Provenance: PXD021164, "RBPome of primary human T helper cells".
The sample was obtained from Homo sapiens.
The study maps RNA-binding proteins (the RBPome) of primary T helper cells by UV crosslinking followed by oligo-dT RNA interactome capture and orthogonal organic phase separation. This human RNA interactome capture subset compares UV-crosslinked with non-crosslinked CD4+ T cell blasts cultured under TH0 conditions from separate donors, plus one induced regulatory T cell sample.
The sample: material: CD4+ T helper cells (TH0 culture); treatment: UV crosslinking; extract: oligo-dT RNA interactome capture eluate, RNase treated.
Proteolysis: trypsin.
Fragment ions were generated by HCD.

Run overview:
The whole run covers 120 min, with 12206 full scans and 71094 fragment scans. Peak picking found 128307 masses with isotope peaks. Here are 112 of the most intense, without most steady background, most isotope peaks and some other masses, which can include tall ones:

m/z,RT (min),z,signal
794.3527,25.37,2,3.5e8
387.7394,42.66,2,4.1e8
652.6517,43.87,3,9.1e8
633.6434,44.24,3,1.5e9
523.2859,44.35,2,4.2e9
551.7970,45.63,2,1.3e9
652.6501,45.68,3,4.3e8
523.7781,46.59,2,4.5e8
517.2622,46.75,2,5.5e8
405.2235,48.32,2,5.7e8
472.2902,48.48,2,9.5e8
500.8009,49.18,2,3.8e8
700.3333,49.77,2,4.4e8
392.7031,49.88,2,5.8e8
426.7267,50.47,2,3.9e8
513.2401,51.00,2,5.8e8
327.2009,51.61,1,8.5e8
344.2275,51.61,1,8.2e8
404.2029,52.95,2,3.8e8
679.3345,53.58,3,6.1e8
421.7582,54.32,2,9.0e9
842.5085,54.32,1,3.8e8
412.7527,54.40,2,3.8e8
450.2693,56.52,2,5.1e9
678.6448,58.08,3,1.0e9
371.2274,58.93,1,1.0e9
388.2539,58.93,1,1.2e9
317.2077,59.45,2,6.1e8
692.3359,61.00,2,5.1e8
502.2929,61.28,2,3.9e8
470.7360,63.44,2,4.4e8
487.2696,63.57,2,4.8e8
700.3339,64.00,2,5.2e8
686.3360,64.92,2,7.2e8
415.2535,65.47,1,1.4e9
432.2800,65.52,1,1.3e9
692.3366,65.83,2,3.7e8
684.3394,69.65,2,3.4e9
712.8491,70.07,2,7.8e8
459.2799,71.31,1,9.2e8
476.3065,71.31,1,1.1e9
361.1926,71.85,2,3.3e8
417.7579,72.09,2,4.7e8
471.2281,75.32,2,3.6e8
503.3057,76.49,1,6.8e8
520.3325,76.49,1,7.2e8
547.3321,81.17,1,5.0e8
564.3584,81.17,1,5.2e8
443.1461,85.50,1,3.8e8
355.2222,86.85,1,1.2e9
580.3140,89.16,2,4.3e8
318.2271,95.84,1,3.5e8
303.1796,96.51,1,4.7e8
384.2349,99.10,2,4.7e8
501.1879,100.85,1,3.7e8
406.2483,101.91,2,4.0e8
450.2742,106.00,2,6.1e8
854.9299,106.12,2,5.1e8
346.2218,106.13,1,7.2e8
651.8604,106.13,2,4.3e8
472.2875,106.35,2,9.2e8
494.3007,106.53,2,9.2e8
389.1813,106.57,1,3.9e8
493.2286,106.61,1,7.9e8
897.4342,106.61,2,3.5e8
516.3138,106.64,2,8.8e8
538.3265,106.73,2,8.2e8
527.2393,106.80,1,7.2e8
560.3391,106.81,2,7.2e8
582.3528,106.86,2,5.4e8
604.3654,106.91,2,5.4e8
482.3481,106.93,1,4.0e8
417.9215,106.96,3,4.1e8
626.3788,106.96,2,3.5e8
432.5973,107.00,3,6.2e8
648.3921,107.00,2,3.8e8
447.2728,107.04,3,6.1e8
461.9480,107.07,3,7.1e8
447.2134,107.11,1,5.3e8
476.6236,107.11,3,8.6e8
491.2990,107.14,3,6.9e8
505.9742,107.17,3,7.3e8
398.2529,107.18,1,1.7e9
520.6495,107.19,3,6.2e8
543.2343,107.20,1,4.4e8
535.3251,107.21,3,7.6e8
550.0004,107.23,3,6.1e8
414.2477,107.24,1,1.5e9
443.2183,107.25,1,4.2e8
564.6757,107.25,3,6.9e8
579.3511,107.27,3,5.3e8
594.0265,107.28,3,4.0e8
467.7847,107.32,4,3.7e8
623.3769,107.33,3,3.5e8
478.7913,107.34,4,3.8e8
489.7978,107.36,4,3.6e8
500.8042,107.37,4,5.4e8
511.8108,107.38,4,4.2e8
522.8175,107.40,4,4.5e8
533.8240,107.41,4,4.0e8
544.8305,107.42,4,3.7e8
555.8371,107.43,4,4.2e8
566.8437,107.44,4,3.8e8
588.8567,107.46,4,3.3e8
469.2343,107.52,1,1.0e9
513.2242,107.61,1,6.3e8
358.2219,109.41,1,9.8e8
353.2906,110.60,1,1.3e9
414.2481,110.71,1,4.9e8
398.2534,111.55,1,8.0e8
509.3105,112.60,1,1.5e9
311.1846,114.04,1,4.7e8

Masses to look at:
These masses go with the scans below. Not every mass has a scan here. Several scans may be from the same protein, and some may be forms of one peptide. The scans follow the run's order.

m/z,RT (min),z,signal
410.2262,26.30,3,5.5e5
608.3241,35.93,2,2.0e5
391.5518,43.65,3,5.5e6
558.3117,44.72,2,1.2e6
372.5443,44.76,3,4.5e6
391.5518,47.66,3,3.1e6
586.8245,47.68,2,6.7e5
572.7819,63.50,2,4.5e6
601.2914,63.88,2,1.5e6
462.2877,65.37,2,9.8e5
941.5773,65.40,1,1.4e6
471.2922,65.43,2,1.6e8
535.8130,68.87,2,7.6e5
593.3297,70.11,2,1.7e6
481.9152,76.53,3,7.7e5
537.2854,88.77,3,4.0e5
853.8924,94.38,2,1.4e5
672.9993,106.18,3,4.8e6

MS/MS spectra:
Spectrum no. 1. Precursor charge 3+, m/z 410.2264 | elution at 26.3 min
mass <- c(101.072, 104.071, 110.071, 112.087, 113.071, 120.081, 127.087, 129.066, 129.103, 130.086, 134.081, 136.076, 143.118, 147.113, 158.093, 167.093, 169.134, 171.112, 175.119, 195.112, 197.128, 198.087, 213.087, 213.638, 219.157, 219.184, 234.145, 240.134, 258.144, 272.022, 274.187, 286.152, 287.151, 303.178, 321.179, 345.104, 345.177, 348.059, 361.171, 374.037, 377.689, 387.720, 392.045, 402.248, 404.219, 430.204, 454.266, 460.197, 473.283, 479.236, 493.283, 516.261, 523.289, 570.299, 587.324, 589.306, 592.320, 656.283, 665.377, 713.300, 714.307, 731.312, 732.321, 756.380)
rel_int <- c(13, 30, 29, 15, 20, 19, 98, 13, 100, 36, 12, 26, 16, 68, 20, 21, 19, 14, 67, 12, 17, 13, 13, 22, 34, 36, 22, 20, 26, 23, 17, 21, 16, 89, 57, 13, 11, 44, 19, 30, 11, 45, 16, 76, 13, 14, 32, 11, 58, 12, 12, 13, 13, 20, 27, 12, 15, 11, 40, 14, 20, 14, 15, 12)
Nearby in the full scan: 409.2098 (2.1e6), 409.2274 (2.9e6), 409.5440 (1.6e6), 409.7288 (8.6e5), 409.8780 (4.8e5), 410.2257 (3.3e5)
Suggested sequence: KEPVSTNAVQR
Confidence: very high
Close rivals: none
Source protein: Pseudouridylate synthase RPUSD4, mitochondrial (RPUSD4, Q96CM3)
Fragment annotation: {"y(1) +R": 175.12, "y(2) +Q": 303.18, "y(3) +V": 402.25, "y(4) +A": 473.28, "y(5) +N": 587.32, "b(2) +KE": 258.14, "b(4) +PV": 454.27, "b(7) +STN": 756.38, "y(1)-NH3": 158.09, "y(2)-NH3": 286.15, "y(5)-NH3": 570.30, "b(2)-H2O": 240.13, "b(5)-H2O": 523.29, "precursor-H2O+++": 404.22, "Imm-Q": 101.07, "Imm-R-NH3": 112.09}

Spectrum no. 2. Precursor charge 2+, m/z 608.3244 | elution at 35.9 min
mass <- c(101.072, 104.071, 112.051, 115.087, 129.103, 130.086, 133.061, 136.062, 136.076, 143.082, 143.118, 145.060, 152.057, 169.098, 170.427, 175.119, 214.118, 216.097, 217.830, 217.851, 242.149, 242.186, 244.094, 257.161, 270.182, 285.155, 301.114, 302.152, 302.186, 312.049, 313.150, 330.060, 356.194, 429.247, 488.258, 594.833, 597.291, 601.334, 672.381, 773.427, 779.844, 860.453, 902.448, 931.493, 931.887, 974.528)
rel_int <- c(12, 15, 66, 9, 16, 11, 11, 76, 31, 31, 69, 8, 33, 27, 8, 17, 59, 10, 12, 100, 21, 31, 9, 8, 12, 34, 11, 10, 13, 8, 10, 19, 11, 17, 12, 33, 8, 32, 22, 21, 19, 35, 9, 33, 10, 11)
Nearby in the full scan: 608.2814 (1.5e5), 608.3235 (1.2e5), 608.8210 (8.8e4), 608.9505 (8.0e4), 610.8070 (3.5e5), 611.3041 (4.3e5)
Suggested sequence: AAAAASTAINAQR
Confidence: very high
Close rivals: none
Source protein: Pseudouridylate synthase RPUSD4, mitochondrial (RPUSD4, Q96CM3)
Fragment annotation: {"y(1) +R": 175.12, "y(4) +NAQ": 488.26, "y(5) +I": 601.33, "y(6) +A": 672.38, "y(7) +T": 773.43, "y(8) +S": 860.45, "y(9) +A": 931.49, "b(2) +AA": 143.08, "b(3) +A": 214.12, "b(4) +A": 285.16, "b(5) +A": 356.19, "b(8)-H2O": 597.29, "a(2)": 115.09, "a(4)": 257.16, "Imm-Q": 101.07}

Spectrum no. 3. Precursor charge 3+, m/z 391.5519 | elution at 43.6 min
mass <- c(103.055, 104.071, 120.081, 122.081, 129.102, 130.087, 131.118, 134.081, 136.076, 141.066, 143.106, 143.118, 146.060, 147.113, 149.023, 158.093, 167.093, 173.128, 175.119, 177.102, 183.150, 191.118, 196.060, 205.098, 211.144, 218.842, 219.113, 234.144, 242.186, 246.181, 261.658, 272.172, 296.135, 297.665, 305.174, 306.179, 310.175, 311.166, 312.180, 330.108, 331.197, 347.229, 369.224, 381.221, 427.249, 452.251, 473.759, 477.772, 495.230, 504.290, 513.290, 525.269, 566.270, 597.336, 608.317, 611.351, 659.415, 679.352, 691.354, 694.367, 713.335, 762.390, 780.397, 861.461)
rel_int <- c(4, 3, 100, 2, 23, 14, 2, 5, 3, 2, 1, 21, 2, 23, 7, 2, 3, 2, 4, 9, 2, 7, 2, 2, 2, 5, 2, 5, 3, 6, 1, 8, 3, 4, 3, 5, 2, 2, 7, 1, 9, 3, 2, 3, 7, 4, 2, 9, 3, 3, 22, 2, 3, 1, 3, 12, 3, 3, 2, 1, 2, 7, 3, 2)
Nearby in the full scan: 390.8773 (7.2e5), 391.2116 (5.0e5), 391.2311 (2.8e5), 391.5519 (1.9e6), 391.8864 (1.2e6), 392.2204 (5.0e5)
Suggested sequence: FATH(+57.02)GAALTVK
Confidence: moderate
Close rivals: none
Source protein: Paraspeckle component 1 (PSPC1, Q8WXF1), if the peptide is right
Fragment annotation: {"y(1) +K": 147.11, "y(2) +V": 246.18, "y(3) +T": 347.23, "y(7)": 659.42, "y(8)++ +H(+57.02)": 427.25, "y(9)++ +T": 477.77, "y(10)++ +A": 513.29, "b(2) +FA": 219.11, "b(7)": 713.34, "y(1)-H2O": 129.10, "y(1)-NH3": 130.09, "y(10)-H2O++": 504.29, "a(2)": 191.12, "TH(+57.02) internal": 296.14, "Imm-F": 120.08}

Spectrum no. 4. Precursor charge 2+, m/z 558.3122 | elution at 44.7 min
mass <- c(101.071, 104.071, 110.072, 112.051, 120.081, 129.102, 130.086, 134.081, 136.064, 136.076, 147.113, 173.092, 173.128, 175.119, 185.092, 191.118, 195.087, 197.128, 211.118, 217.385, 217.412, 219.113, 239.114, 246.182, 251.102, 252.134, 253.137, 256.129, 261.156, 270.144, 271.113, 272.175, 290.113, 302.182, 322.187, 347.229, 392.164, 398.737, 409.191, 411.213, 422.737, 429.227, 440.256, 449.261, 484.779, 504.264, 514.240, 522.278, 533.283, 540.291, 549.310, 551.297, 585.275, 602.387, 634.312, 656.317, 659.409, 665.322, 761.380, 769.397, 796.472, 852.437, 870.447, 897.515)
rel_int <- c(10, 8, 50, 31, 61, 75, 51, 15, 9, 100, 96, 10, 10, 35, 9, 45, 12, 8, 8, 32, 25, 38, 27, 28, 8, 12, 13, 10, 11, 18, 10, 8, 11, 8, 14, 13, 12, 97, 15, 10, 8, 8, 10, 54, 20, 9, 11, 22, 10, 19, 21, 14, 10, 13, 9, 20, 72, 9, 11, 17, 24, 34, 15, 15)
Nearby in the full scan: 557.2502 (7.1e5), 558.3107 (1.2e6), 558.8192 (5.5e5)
Suggested sequence: FATHGAALTVK
Confidence: very high
Close rivals: none
Source protein: Paraspeckle component 1 (PSPC1, Q8WXF1)
Fragment annotation: {"y(1) +K": 147.11, "y(2) +V": 246.18, "y(3) +T": 347.23, "y(6) +AAL": 602.39, "y(7) +G": 659.41, "y(8) +H": 796.47, "y(8)++": 398.74, "y(9) +T": 897.52, "y(9)++": 449.26, "y(10)++ +A": 484.78, "b(2) +FA": 219.11, "b(5) +THG": 514.24, "b(6) +A": 585.28, "b(7) +A": 656.32, "b(8) +L": 769.40, "b(9) +T": 870.45, "y(1)-H2O": 129.10, "y(1)-NH3": 130.09, "y(9)-H2O++": 440.26, "b(9)-H2O": 852.44, "a(2)": 191.12, "precursor-H2O++": 549.31, "AT internal": 173.09, "HG internal": 195.09, "TH-CO internal": 211.12, "TH internal": 239.11, "Imm-H": 110.07, "Imm-F": 120.08}

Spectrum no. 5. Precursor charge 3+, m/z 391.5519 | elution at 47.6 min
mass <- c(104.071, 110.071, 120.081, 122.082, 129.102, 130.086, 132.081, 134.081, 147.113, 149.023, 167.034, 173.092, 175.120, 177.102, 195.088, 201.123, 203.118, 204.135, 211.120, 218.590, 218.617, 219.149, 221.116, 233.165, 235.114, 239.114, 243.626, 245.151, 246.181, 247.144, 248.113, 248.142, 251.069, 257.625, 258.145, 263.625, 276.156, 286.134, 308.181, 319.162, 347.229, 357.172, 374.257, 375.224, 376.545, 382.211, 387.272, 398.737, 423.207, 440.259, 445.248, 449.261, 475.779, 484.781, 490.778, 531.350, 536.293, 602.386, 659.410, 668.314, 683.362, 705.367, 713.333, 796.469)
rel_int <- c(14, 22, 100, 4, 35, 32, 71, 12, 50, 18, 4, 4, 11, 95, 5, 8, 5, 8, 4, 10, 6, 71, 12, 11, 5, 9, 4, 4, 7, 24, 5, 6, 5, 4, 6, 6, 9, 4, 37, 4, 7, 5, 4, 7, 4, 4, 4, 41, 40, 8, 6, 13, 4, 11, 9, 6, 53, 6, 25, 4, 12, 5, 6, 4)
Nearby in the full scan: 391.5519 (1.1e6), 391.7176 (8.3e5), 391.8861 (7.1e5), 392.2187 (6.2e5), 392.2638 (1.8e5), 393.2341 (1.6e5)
Against scan 4, this peptide measures about 57.02 Da heavier. The peaks in common include scan 4's y(2), y(3), y(6), y(7), y(8), y(8)++, y(9)++ and y(10)++. Shifted by that mass: scan 4's b(7) to 713.33.
Suggested sequence: (+57.02)-FATHGAALTVK
Confidence: high
Close rivals: none
Source protein: Paraspeckle component 1 (PSPC1, Q8WXF1)
Fragment annotation: {"y(1) +K": 147.11, "y(2) +V": 246.18, "y(3) +T": 347.23, "y(5) +AL": 531.35, "y(6) +A": 602.39, "y(7) +G": 659.41, "y(8) +H": 796.47, "y(8)++": 398.74, "y(9)++ +T": 449.26, "y(10)++ +A": 484.78, "b(4)++": 257.63, "b(5)++ +G": 286.13, "b(7) +AA": 713.33, "b(7)++": 357.17, "y(1)-H2O": 129.10, "y(1)-NH3": 130.09, "y(9)-H2O++": 440.26, "y(10)-H2O++": 475.78, "a(1)": 177.10, "a(2)": 248.14, "AT internal": 173.09, "HG internal": 195.09, "TV internal": 201.12, "TH-CO internal": 211.12, "TH internal": 239.11, "Imm-H": 110.07, "Imm-F": 120.08}

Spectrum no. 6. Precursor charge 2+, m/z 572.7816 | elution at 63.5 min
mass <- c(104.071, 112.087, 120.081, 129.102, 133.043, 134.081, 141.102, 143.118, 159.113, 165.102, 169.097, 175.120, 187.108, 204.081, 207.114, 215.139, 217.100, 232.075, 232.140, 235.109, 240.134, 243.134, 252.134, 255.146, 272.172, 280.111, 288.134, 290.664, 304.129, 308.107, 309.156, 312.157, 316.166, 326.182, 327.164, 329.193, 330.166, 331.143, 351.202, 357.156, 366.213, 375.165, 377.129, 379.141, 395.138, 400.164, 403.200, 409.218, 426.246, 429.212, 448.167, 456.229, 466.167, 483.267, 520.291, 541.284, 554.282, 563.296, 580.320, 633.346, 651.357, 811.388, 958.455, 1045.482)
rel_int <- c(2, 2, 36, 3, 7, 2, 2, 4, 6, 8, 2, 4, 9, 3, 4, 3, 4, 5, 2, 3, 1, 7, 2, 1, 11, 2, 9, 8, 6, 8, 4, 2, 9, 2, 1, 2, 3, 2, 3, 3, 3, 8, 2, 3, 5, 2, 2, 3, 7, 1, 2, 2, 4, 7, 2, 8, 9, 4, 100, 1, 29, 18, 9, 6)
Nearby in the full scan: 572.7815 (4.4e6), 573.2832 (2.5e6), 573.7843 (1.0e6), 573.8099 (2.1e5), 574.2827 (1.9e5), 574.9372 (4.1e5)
Suggested sequence: VSFC(+57.02)APGPPGR
Confidence: very high
Close rivals: none
Source protein: Isoform 2 of Ribonucleoprotein PTB-binding 1 (RAVER1, Q8IY67-2) (or a close relative)
Fragment annotation: {"y(1) +R": 175.12, "y(2) +G": 232.14, "y(3) +P": 329.19, "y(4) +P": 426.25, "y(5) +G": 483.27, "y(6) +P": 580.32, "y(6)++": 290.66, "y(7) +A": 651.36, "y(7)++": 326.18, "y(8) +C(+57.02)": 811.39, "y(9) +F": 958.46, "y(10) +S": 1045.48, "b(2) +VS": 187.11, "y(4)-NH3": 409.22, "y(6)-NH3": 563.30, "b(2)-H2O": 169.10, "b(3)-H2O": 316.17, "a(2)": 159.11, "C(+57.02)A-CO internal": 204.08, "SF-CO internal": 207.11, "C(+57.02)A internal": 232.08, "SF internal": 235.11, "PGP internal": 252.13, "FC(+57.02)-CO internal": 280.11, "FC(+57.02) internal": 308.11, "GPPG internal": 309.16, "SFC(+57.02)-H2O internal": 377.13, "FC(+57.02)A internal": 379.14, "SFC(+57.02) internal": 395.14, "Imm-R-NH3": 112.09, "Imm-F": 120.08, "Imm-C(cam)": 133.04}

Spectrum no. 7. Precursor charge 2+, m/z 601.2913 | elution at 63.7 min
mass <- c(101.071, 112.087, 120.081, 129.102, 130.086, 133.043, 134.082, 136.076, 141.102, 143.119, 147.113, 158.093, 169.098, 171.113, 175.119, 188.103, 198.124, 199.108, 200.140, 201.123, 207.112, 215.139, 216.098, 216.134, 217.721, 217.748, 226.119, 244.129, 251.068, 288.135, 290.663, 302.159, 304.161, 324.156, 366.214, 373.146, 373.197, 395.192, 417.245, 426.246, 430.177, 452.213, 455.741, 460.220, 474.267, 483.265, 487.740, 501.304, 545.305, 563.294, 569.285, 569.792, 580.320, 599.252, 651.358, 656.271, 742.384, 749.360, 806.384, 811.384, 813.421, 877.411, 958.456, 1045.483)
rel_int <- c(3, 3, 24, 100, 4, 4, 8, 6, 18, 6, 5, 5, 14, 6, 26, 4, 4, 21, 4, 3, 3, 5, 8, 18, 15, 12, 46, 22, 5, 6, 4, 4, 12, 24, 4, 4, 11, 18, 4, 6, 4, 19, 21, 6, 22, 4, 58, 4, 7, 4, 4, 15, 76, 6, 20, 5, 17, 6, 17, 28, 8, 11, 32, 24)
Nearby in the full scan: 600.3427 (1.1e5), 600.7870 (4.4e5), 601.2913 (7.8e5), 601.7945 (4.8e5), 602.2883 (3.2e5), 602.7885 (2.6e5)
Against scan 6, this peptide measures about 57.02 Da heavier. Recurring here: scan 6's y(4), y(5), y(6), y(6)++, y(7), y(8), y(9) and y(10). Shifted by that mass: scan 6's b(2) to 244.13.
Suggested sequence: (+57.02)-VSFC(+57.02)APGPPGR
Confidence: high
Close rivals: none
Source protein: Isoform 2 of Ribonucleoprotein PTB-binding 1 (RAVER1, Q8IY67-2) (or a close relative)
Fragment annotation: {"y(1) +R": 175.12, "y(4) +PPG": 426.25, "y(5) +G": 483.27, "y(6) +P": 580.32, "y(6)++": 290.66, "y(7) +A": 651.36, "y(8) +C(+57.02)": 811.38, "y(9) +F": 958.46, "y(10) +S": 1045.48, "b(2) +(+57.02)-VS": 244.13, "y(1)-NH3": 158.09, "y(6)-NH3": 563.29, "b(2)-H2O": 226.12, "a(1)": 129.10, "a(2)": 216.13, "AP-CO internal": 141.10, "AP internal": 169.10, "Imm-R-NH3": 112.09, "Imm-F": 120.08, "Imm-C(cam)": 133.04}

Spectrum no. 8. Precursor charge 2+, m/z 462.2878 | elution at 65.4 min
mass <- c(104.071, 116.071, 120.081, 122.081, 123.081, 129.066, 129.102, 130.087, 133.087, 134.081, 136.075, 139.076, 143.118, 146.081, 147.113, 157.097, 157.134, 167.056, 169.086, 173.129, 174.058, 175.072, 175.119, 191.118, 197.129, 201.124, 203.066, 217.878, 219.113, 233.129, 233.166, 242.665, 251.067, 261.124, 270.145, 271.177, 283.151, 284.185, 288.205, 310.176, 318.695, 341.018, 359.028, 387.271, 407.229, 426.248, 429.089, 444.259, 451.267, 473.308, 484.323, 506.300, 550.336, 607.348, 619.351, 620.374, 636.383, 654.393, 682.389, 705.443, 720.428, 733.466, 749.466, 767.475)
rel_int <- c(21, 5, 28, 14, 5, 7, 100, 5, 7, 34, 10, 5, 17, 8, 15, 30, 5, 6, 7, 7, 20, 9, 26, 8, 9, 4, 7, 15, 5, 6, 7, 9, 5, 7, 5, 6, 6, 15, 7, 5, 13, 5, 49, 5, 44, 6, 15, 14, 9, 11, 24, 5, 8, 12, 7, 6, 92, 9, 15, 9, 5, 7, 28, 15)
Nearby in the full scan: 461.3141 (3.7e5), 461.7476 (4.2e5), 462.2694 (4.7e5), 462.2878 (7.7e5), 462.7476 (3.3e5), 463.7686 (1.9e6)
Suggested sequence: GVIST(-18.01)PVIR
Confidence: moderate
Close rivals: GVIS(-18.01)TPVIR (very low)
Too few site-determining ions to place the modification firmly.
Source protein: Constitutive coactivator of PPAR-gamma-like protein 1 (FAM120A, Q9NZB2)
Fragment annotation, taking the likeliest candidate: {"y(1) +R": 175.12, "y(2) +I": 288.21, "y(3) +V": 387.27, "y(4) +P": 484.32, "y(4)++": 242.67, "y(5)++ +T(-18.01)": 284.19, "y(6) +S": 654.39, "y(7) +I": 767.48, "b(2) +GV": 157.10, "b(8)": 749.47, "y(2)-NH3": 271.18, "y(5)-NH3": 550.34, "y(6)-H2O++": 318.70, "a(2)": 129.10, "IS-CO internal": 173.13, "PV internal": 197.13, "IS internal": 201.12}

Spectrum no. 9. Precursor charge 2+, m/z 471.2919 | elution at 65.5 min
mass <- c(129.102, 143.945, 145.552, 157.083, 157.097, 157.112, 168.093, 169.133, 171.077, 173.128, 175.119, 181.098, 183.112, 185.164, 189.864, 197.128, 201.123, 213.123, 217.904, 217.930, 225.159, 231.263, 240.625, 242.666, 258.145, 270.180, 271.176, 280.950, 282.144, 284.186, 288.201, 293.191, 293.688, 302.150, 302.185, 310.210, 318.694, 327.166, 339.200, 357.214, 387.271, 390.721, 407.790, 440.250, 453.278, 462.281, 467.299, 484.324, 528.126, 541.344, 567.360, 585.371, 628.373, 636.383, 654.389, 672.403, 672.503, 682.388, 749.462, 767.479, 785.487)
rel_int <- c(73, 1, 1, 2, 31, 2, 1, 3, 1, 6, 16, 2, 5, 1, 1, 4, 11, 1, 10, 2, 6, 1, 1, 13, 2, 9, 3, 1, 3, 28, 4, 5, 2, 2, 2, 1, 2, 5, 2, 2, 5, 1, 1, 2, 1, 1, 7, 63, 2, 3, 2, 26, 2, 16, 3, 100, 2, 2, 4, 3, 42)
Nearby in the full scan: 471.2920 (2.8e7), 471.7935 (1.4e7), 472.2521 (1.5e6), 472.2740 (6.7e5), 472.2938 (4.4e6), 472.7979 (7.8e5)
Suggested sequence: GVISTPVIR
Confidence: very high
Close rivals: none
Source protein: Constitutive coactivator of PPAR-gamma-like protein 1 (FAM120A, Q9NZB2)
Fragment annotation: {"y(1) +R": 175.12, "y(2) +I": 288.20, "y(3) +V": 387.27, "y(4) +P": 484.32, "y(4)++": 242.67, "y(5) +T": 585.37, "y(5)++": 293.19, "y(6) +S": 672.40, "y(7) +I": 785.49, "b(2) +GV": 157.10, "b(3) +I": 270.18, "b(4) +S": 357.21, "b(7) +TPV": 654.39, "y(2)-NH3": 271.18, "y(4)-NH3": 467.30, "y(5)-H2O": 567.36, "y(5)-H2O++": 284.19, "b(4)-H2O": 339.20, "b(5)-H2O": 440.25, "b(8)-H2O": 749.46, "a(2)": 129.10, "PV-CO internal": 169.13, "IS-CO internal": 173.13, "IS-H2O internal": 183.11, "PV internal": 197.13, "IS internal": 201.12, "PVI internal": 310.21}

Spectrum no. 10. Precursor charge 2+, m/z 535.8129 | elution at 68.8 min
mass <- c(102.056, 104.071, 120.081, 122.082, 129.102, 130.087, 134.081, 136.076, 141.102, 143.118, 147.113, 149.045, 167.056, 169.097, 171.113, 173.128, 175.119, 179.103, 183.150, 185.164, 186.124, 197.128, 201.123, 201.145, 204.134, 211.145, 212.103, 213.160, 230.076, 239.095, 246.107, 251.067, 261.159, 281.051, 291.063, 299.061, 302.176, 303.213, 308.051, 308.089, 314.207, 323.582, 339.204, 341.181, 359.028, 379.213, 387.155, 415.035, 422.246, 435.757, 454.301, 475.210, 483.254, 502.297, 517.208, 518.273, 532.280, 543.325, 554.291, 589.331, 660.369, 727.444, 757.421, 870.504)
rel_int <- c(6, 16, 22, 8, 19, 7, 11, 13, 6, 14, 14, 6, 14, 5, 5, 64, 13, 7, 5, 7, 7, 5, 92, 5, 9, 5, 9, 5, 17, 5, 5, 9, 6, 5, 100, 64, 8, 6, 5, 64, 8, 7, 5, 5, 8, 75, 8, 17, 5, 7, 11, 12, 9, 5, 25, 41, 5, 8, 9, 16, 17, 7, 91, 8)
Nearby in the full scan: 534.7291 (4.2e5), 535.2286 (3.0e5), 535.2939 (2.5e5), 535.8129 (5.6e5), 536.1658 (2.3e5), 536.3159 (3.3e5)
Suggested sequence: SLLPASNLAGK
Confidence: very high
Close rivals: none
Source protein: Isoform 2 of Ribonucleoprotein PTB-binding 1 (RAVER1, Q8IY67-2)
Fragment annotation: {"y(1) +K": 147.11, "y(2) +G": 204.13, "y(5) +NLA": 502.30, "y(6) +S": 589.33, "y(7) +A": 660.37, "y(8) +P": 757.42, "y(8)++": 379.21, "y(9) +L": 870.50, "y(9)++": 435.76, "b(2) +SL": 201.12, "b(3) +L": 314.21, "y(1)-H2O": 129.10, "y(1)-NH3": 130.09, "y(2)-H2O": 186.12, "a(2)": 173.13, "PASNL internal": 483.25, "PASNLA internal": 554.29}

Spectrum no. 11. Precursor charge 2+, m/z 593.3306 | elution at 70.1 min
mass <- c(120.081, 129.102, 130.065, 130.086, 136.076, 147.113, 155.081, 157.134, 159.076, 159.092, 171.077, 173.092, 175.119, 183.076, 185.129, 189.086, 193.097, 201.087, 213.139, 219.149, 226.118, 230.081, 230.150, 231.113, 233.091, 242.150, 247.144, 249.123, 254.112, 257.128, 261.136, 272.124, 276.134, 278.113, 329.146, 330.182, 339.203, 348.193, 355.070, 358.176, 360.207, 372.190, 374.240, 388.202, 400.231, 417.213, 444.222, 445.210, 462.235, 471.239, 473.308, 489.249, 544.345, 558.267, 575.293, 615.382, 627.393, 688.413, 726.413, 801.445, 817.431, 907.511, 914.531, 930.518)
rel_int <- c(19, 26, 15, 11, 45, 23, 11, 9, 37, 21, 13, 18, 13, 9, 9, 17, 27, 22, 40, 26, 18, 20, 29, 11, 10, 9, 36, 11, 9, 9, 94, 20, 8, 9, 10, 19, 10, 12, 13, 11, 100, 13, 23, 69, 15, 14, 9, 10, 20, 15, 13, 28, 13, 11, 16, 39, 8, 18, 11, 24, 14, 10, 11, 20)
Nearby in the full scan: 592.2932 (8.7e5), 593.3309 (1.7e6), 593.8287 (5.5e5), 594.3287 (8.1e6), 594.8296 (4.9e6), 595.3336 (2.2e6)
Suggested sequence: EAALE(+57.02)AAVLNK
Confidence: high
Close rivals: none
Source protein: Constitutive coactivator of PPAR-gamma-like protein 1 (FAM120A, Q9NZB2)
Fragment annotation: {"y(1) +K": 147.11, "y(3) +LN": 374.24, "y(4) +V": 473.31, "y(5) +A": 544.35, "y(6) +A": 615.38, "y(7) +E(+57.02)": 801.45, "y(8) +L": 914.53, "b(2) +EA": 201.09, "b(3) +A": 272.12, "y(1)-H2O": 129.10, "y(1)-NH3": 130.09, "b(2)-H2O": 183.08, "b(3)-H2O": 254.11, "a(2)": 173.09}

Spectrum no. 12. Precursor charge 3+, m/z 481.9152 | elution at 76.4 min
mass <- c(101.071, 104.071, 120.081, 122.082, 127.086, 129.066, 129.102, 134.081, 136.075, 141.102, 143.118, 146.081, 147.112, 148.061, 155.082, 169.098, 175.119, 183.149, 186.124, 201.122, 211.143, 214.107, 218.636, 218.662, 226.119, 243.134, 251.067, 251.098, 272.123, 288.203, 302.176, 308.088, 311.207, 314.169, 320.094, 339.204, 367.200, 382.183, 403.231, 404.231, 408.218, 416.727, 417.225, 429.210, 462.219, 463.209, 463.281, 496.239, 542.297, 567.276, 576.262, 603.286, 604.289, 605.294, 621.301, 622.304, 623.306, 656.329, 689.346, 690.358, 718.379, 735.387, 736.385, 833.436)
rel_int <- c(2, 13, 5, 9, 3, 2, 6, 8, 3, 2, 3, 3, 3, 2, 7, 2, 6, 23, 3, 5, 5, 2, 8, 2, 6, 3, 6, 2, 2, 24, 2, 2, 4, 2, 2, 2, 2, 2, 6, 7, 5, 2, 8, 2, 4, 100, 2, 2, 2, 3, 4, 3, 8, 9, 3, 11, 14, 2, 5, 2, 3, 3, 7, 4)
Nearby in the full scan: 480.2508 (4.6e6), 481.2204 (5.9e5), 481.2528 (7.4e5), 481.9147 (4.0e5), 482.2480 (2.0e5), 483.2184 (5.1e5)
Suggested sequence: EAALEAAVLNKE(+57.02)E
Confidence: very low
Close rivals: EAALEAAVLNKEE(+57.02) (very low); EAALEAAVLNK(+57.02)EE (very low)
Too few site-determining ions to place the modification firmly.
Source protein: Constitutive coactivator of PPAR-gamma-like protein 1 (FAM120A, Q9NZB2), if the peptide is right
Fragment annotation, taking the likeliest candidate: {"y(1) +E": 148.06, "y(3) +KE(+57.02)": 462.22, "y(4) +N": 576.26, "y(5) +L": 689.35, "b(3) +EAA": 272.12, "b(7)": 656.33, "b(4)-H2O": 367.20, "b(5)-H2O": 496.24, "b(6)-H2O": 567.28}

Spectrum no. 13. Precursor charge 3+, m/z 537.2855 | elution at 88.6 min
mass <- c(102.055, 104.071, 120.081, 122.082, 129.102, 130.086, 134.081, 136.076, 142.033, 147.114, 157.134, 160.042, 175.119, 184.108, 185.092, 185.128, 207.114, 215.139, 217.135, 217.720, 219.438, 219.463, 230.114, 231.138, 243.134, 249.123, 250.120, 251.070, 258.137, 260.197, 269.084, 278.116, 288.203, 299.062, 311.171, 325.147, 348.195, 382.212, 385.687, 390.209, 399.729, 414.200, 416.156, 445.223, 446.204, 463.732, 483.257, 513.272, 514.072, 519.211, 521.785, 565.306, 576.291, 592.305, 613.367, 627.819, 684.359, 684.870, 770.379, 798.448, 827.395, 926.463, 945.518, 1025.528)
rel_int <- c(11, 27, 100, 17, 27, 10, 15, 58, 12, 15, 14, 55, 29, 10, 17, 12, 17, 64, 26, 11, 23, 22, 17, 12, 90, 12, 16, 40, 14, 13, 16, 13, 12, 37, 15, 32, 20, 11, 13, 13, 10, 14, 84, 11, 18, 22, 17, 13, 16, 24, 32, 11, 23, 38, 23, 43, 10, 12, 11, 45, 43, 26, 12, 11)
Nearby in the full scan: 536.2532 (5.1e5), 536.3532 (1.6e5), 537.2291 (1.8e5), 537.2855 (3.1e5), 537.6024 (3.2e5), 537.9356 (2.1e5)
Suggested sequence: LEIAGTVVGH(+57.02)WAGSR
Confidence: high
Close rivals: none
Source protein: Constitutive coactivator of PPAR-gamma-like protein 1 (FAM120A, Q9NZB2)
Fragment annotation: {"y(1) +R": 175.12, "y(4) +AGS": 390.21, "y(5) +W": 576.29, "y(6) +H(+57.02)": 770.38, "y(6)++": 385.69, "y(7) +G": 827.40, "y(7)++": 414.20, "y(8) +V": 926.46, "y(8)++": 463.73, "y(9) +V": 1025.53, "y(9)++": 513.27, "y(11)++ +GT": 592.31, "y(12)++ +A": 627.82, "y(13)++ +I": 684.36, "b(2) +LE": 243.13, "a(2)": 215.14, "AGT internal": 230.11, "Imm-E": 102.06}

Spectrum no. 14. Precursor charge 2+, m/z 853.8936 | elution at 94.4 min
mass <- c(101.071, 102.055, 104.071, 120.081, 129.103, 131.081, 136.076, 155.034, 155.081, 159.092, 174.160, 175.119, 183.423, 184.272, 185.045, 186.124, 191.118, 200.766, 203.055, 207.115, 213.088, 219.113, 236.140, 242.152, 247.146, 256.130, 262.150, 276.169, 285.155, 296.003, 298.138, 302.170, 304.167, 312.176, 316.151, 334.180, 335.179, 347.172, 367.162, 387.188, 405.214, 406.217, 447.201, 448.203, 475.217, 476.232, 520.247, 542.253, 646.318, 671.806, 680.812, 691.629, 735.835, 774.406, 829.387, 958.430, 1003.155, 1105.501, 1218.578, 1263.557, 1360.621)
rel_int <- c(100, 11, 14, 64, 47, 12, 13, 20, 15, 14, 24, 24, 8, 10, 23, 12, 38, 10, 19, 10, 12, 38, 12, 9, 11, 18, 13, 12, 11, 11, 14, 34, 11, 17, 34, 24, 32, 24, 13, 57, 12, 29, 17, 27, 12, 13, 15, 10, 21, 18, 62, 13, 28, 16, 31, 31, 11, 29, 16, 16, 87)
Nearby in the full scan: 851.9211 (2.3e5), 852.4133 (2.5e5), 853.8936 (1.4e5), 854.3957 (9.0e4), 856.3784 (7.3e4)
Suggested sequence: FAQPGTFEFE(+57.02)YASR
Confidence: moderate
Close rivals: none
Source protein: Paraspeckle component 1 (PSPC1, Q8WXF1), if the peptide is right
Fragment annotation: {"y(1) +R": 175.12, "y(2) +S": 262.15, "y(6)": 829.39, "y(7) +E": 958.43, "y(8) +F": 1105.50, "y(10) +GT": 1263.56, "y(11) +P": 1360.62, "y(11)++": 680.81, "b(2) +FA": 219.11, "b(3) +Q": 347.17, "y(11)-H2O++": 671.81, "y(12)-H2O++": 735.84, "a(2)": 191.12, "PGT internal": 256.13, "Imm-Q": 101.07, "Imm-E": 102.06, "Imm-F": 120.08, "Imm-Y": 136.08}

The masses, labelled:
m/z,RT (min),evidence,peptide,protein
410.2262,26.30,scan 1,KEPVSTNAVQR,RPUSD4
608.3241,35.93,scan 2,AAAAASTAINAQR,RPUSD4
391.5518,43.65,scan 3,FATH(+57.02)GAALTVK (uncertain),"PSPC1, if the peptide is right"
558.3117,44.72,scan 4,FATHGAALTVK,PSPC1
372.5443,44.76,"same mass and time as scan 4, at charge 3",FATHGAALTVK,PSPC1
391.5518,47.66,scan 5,(+57.02)-FATHGAALTVK,PSPC1
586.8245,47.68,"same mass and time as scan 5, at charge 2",(+57.02)-FATHGAALTVK,PSPC1
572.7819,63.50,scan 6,VSFC(+57.02)APGPPGR,RAVER1 (or a close relative)
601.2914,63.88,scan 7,(+57.02)-VSFC(+57.02)APGPPGR,RAVER1 (or a close relative)
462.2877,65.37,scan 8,GVIST(-18.01)PVIR (site uncertain),FAM120A
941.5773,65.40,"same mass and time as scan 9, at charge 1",GVISTPVIR,FAM120A
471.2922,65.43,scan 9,GVISTPVIR,FAM120A
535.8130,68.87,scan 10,SLLPASNLAGK,RAVER1
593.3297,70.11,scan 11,EAALE(+57.02)AAVLNK,FAM120A
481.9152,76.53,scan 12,EAALEAAVLNKE(+57.02)E (only a guess),"FAM120A, if the peptide is right"
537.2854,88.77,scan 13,LEIAGTVVGH(+57.02)WAGSR,FAM120A
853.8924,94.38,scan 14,FAQPGTFEFE(+57.02)YASR (uncertain),"PSPC1, if the peptide is right"
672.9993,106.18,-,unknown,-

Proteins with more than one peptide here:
- Scans 1 and 2: 2 peptides of Pseudouridylate synthase RPUSD4, mitochondrial (RPUSD4, Q96CM3). These scans cover residues 33-45 and 61-71 of its 377 residues.
- Scans 6, 7 and 10: 2 peptides of Isoform 2 of Ribonucleoprotein PTB-binding 1 (RAVER1, Q8IY67-2). These scans cover residues 294-304 and 514-524 of its 739 residues. 1 of the peptides could also come from a close relative.
- Scans 8, 9, 11 and 13: 3 peptides of Constitutive coactivator of PPAR-gamma-like protein 1 (FAM120A, Q9NZB2). These scans cover residues 947-961, 987-995 and 1106-1116 of its 1118 residues. Scan 12 may belong here too.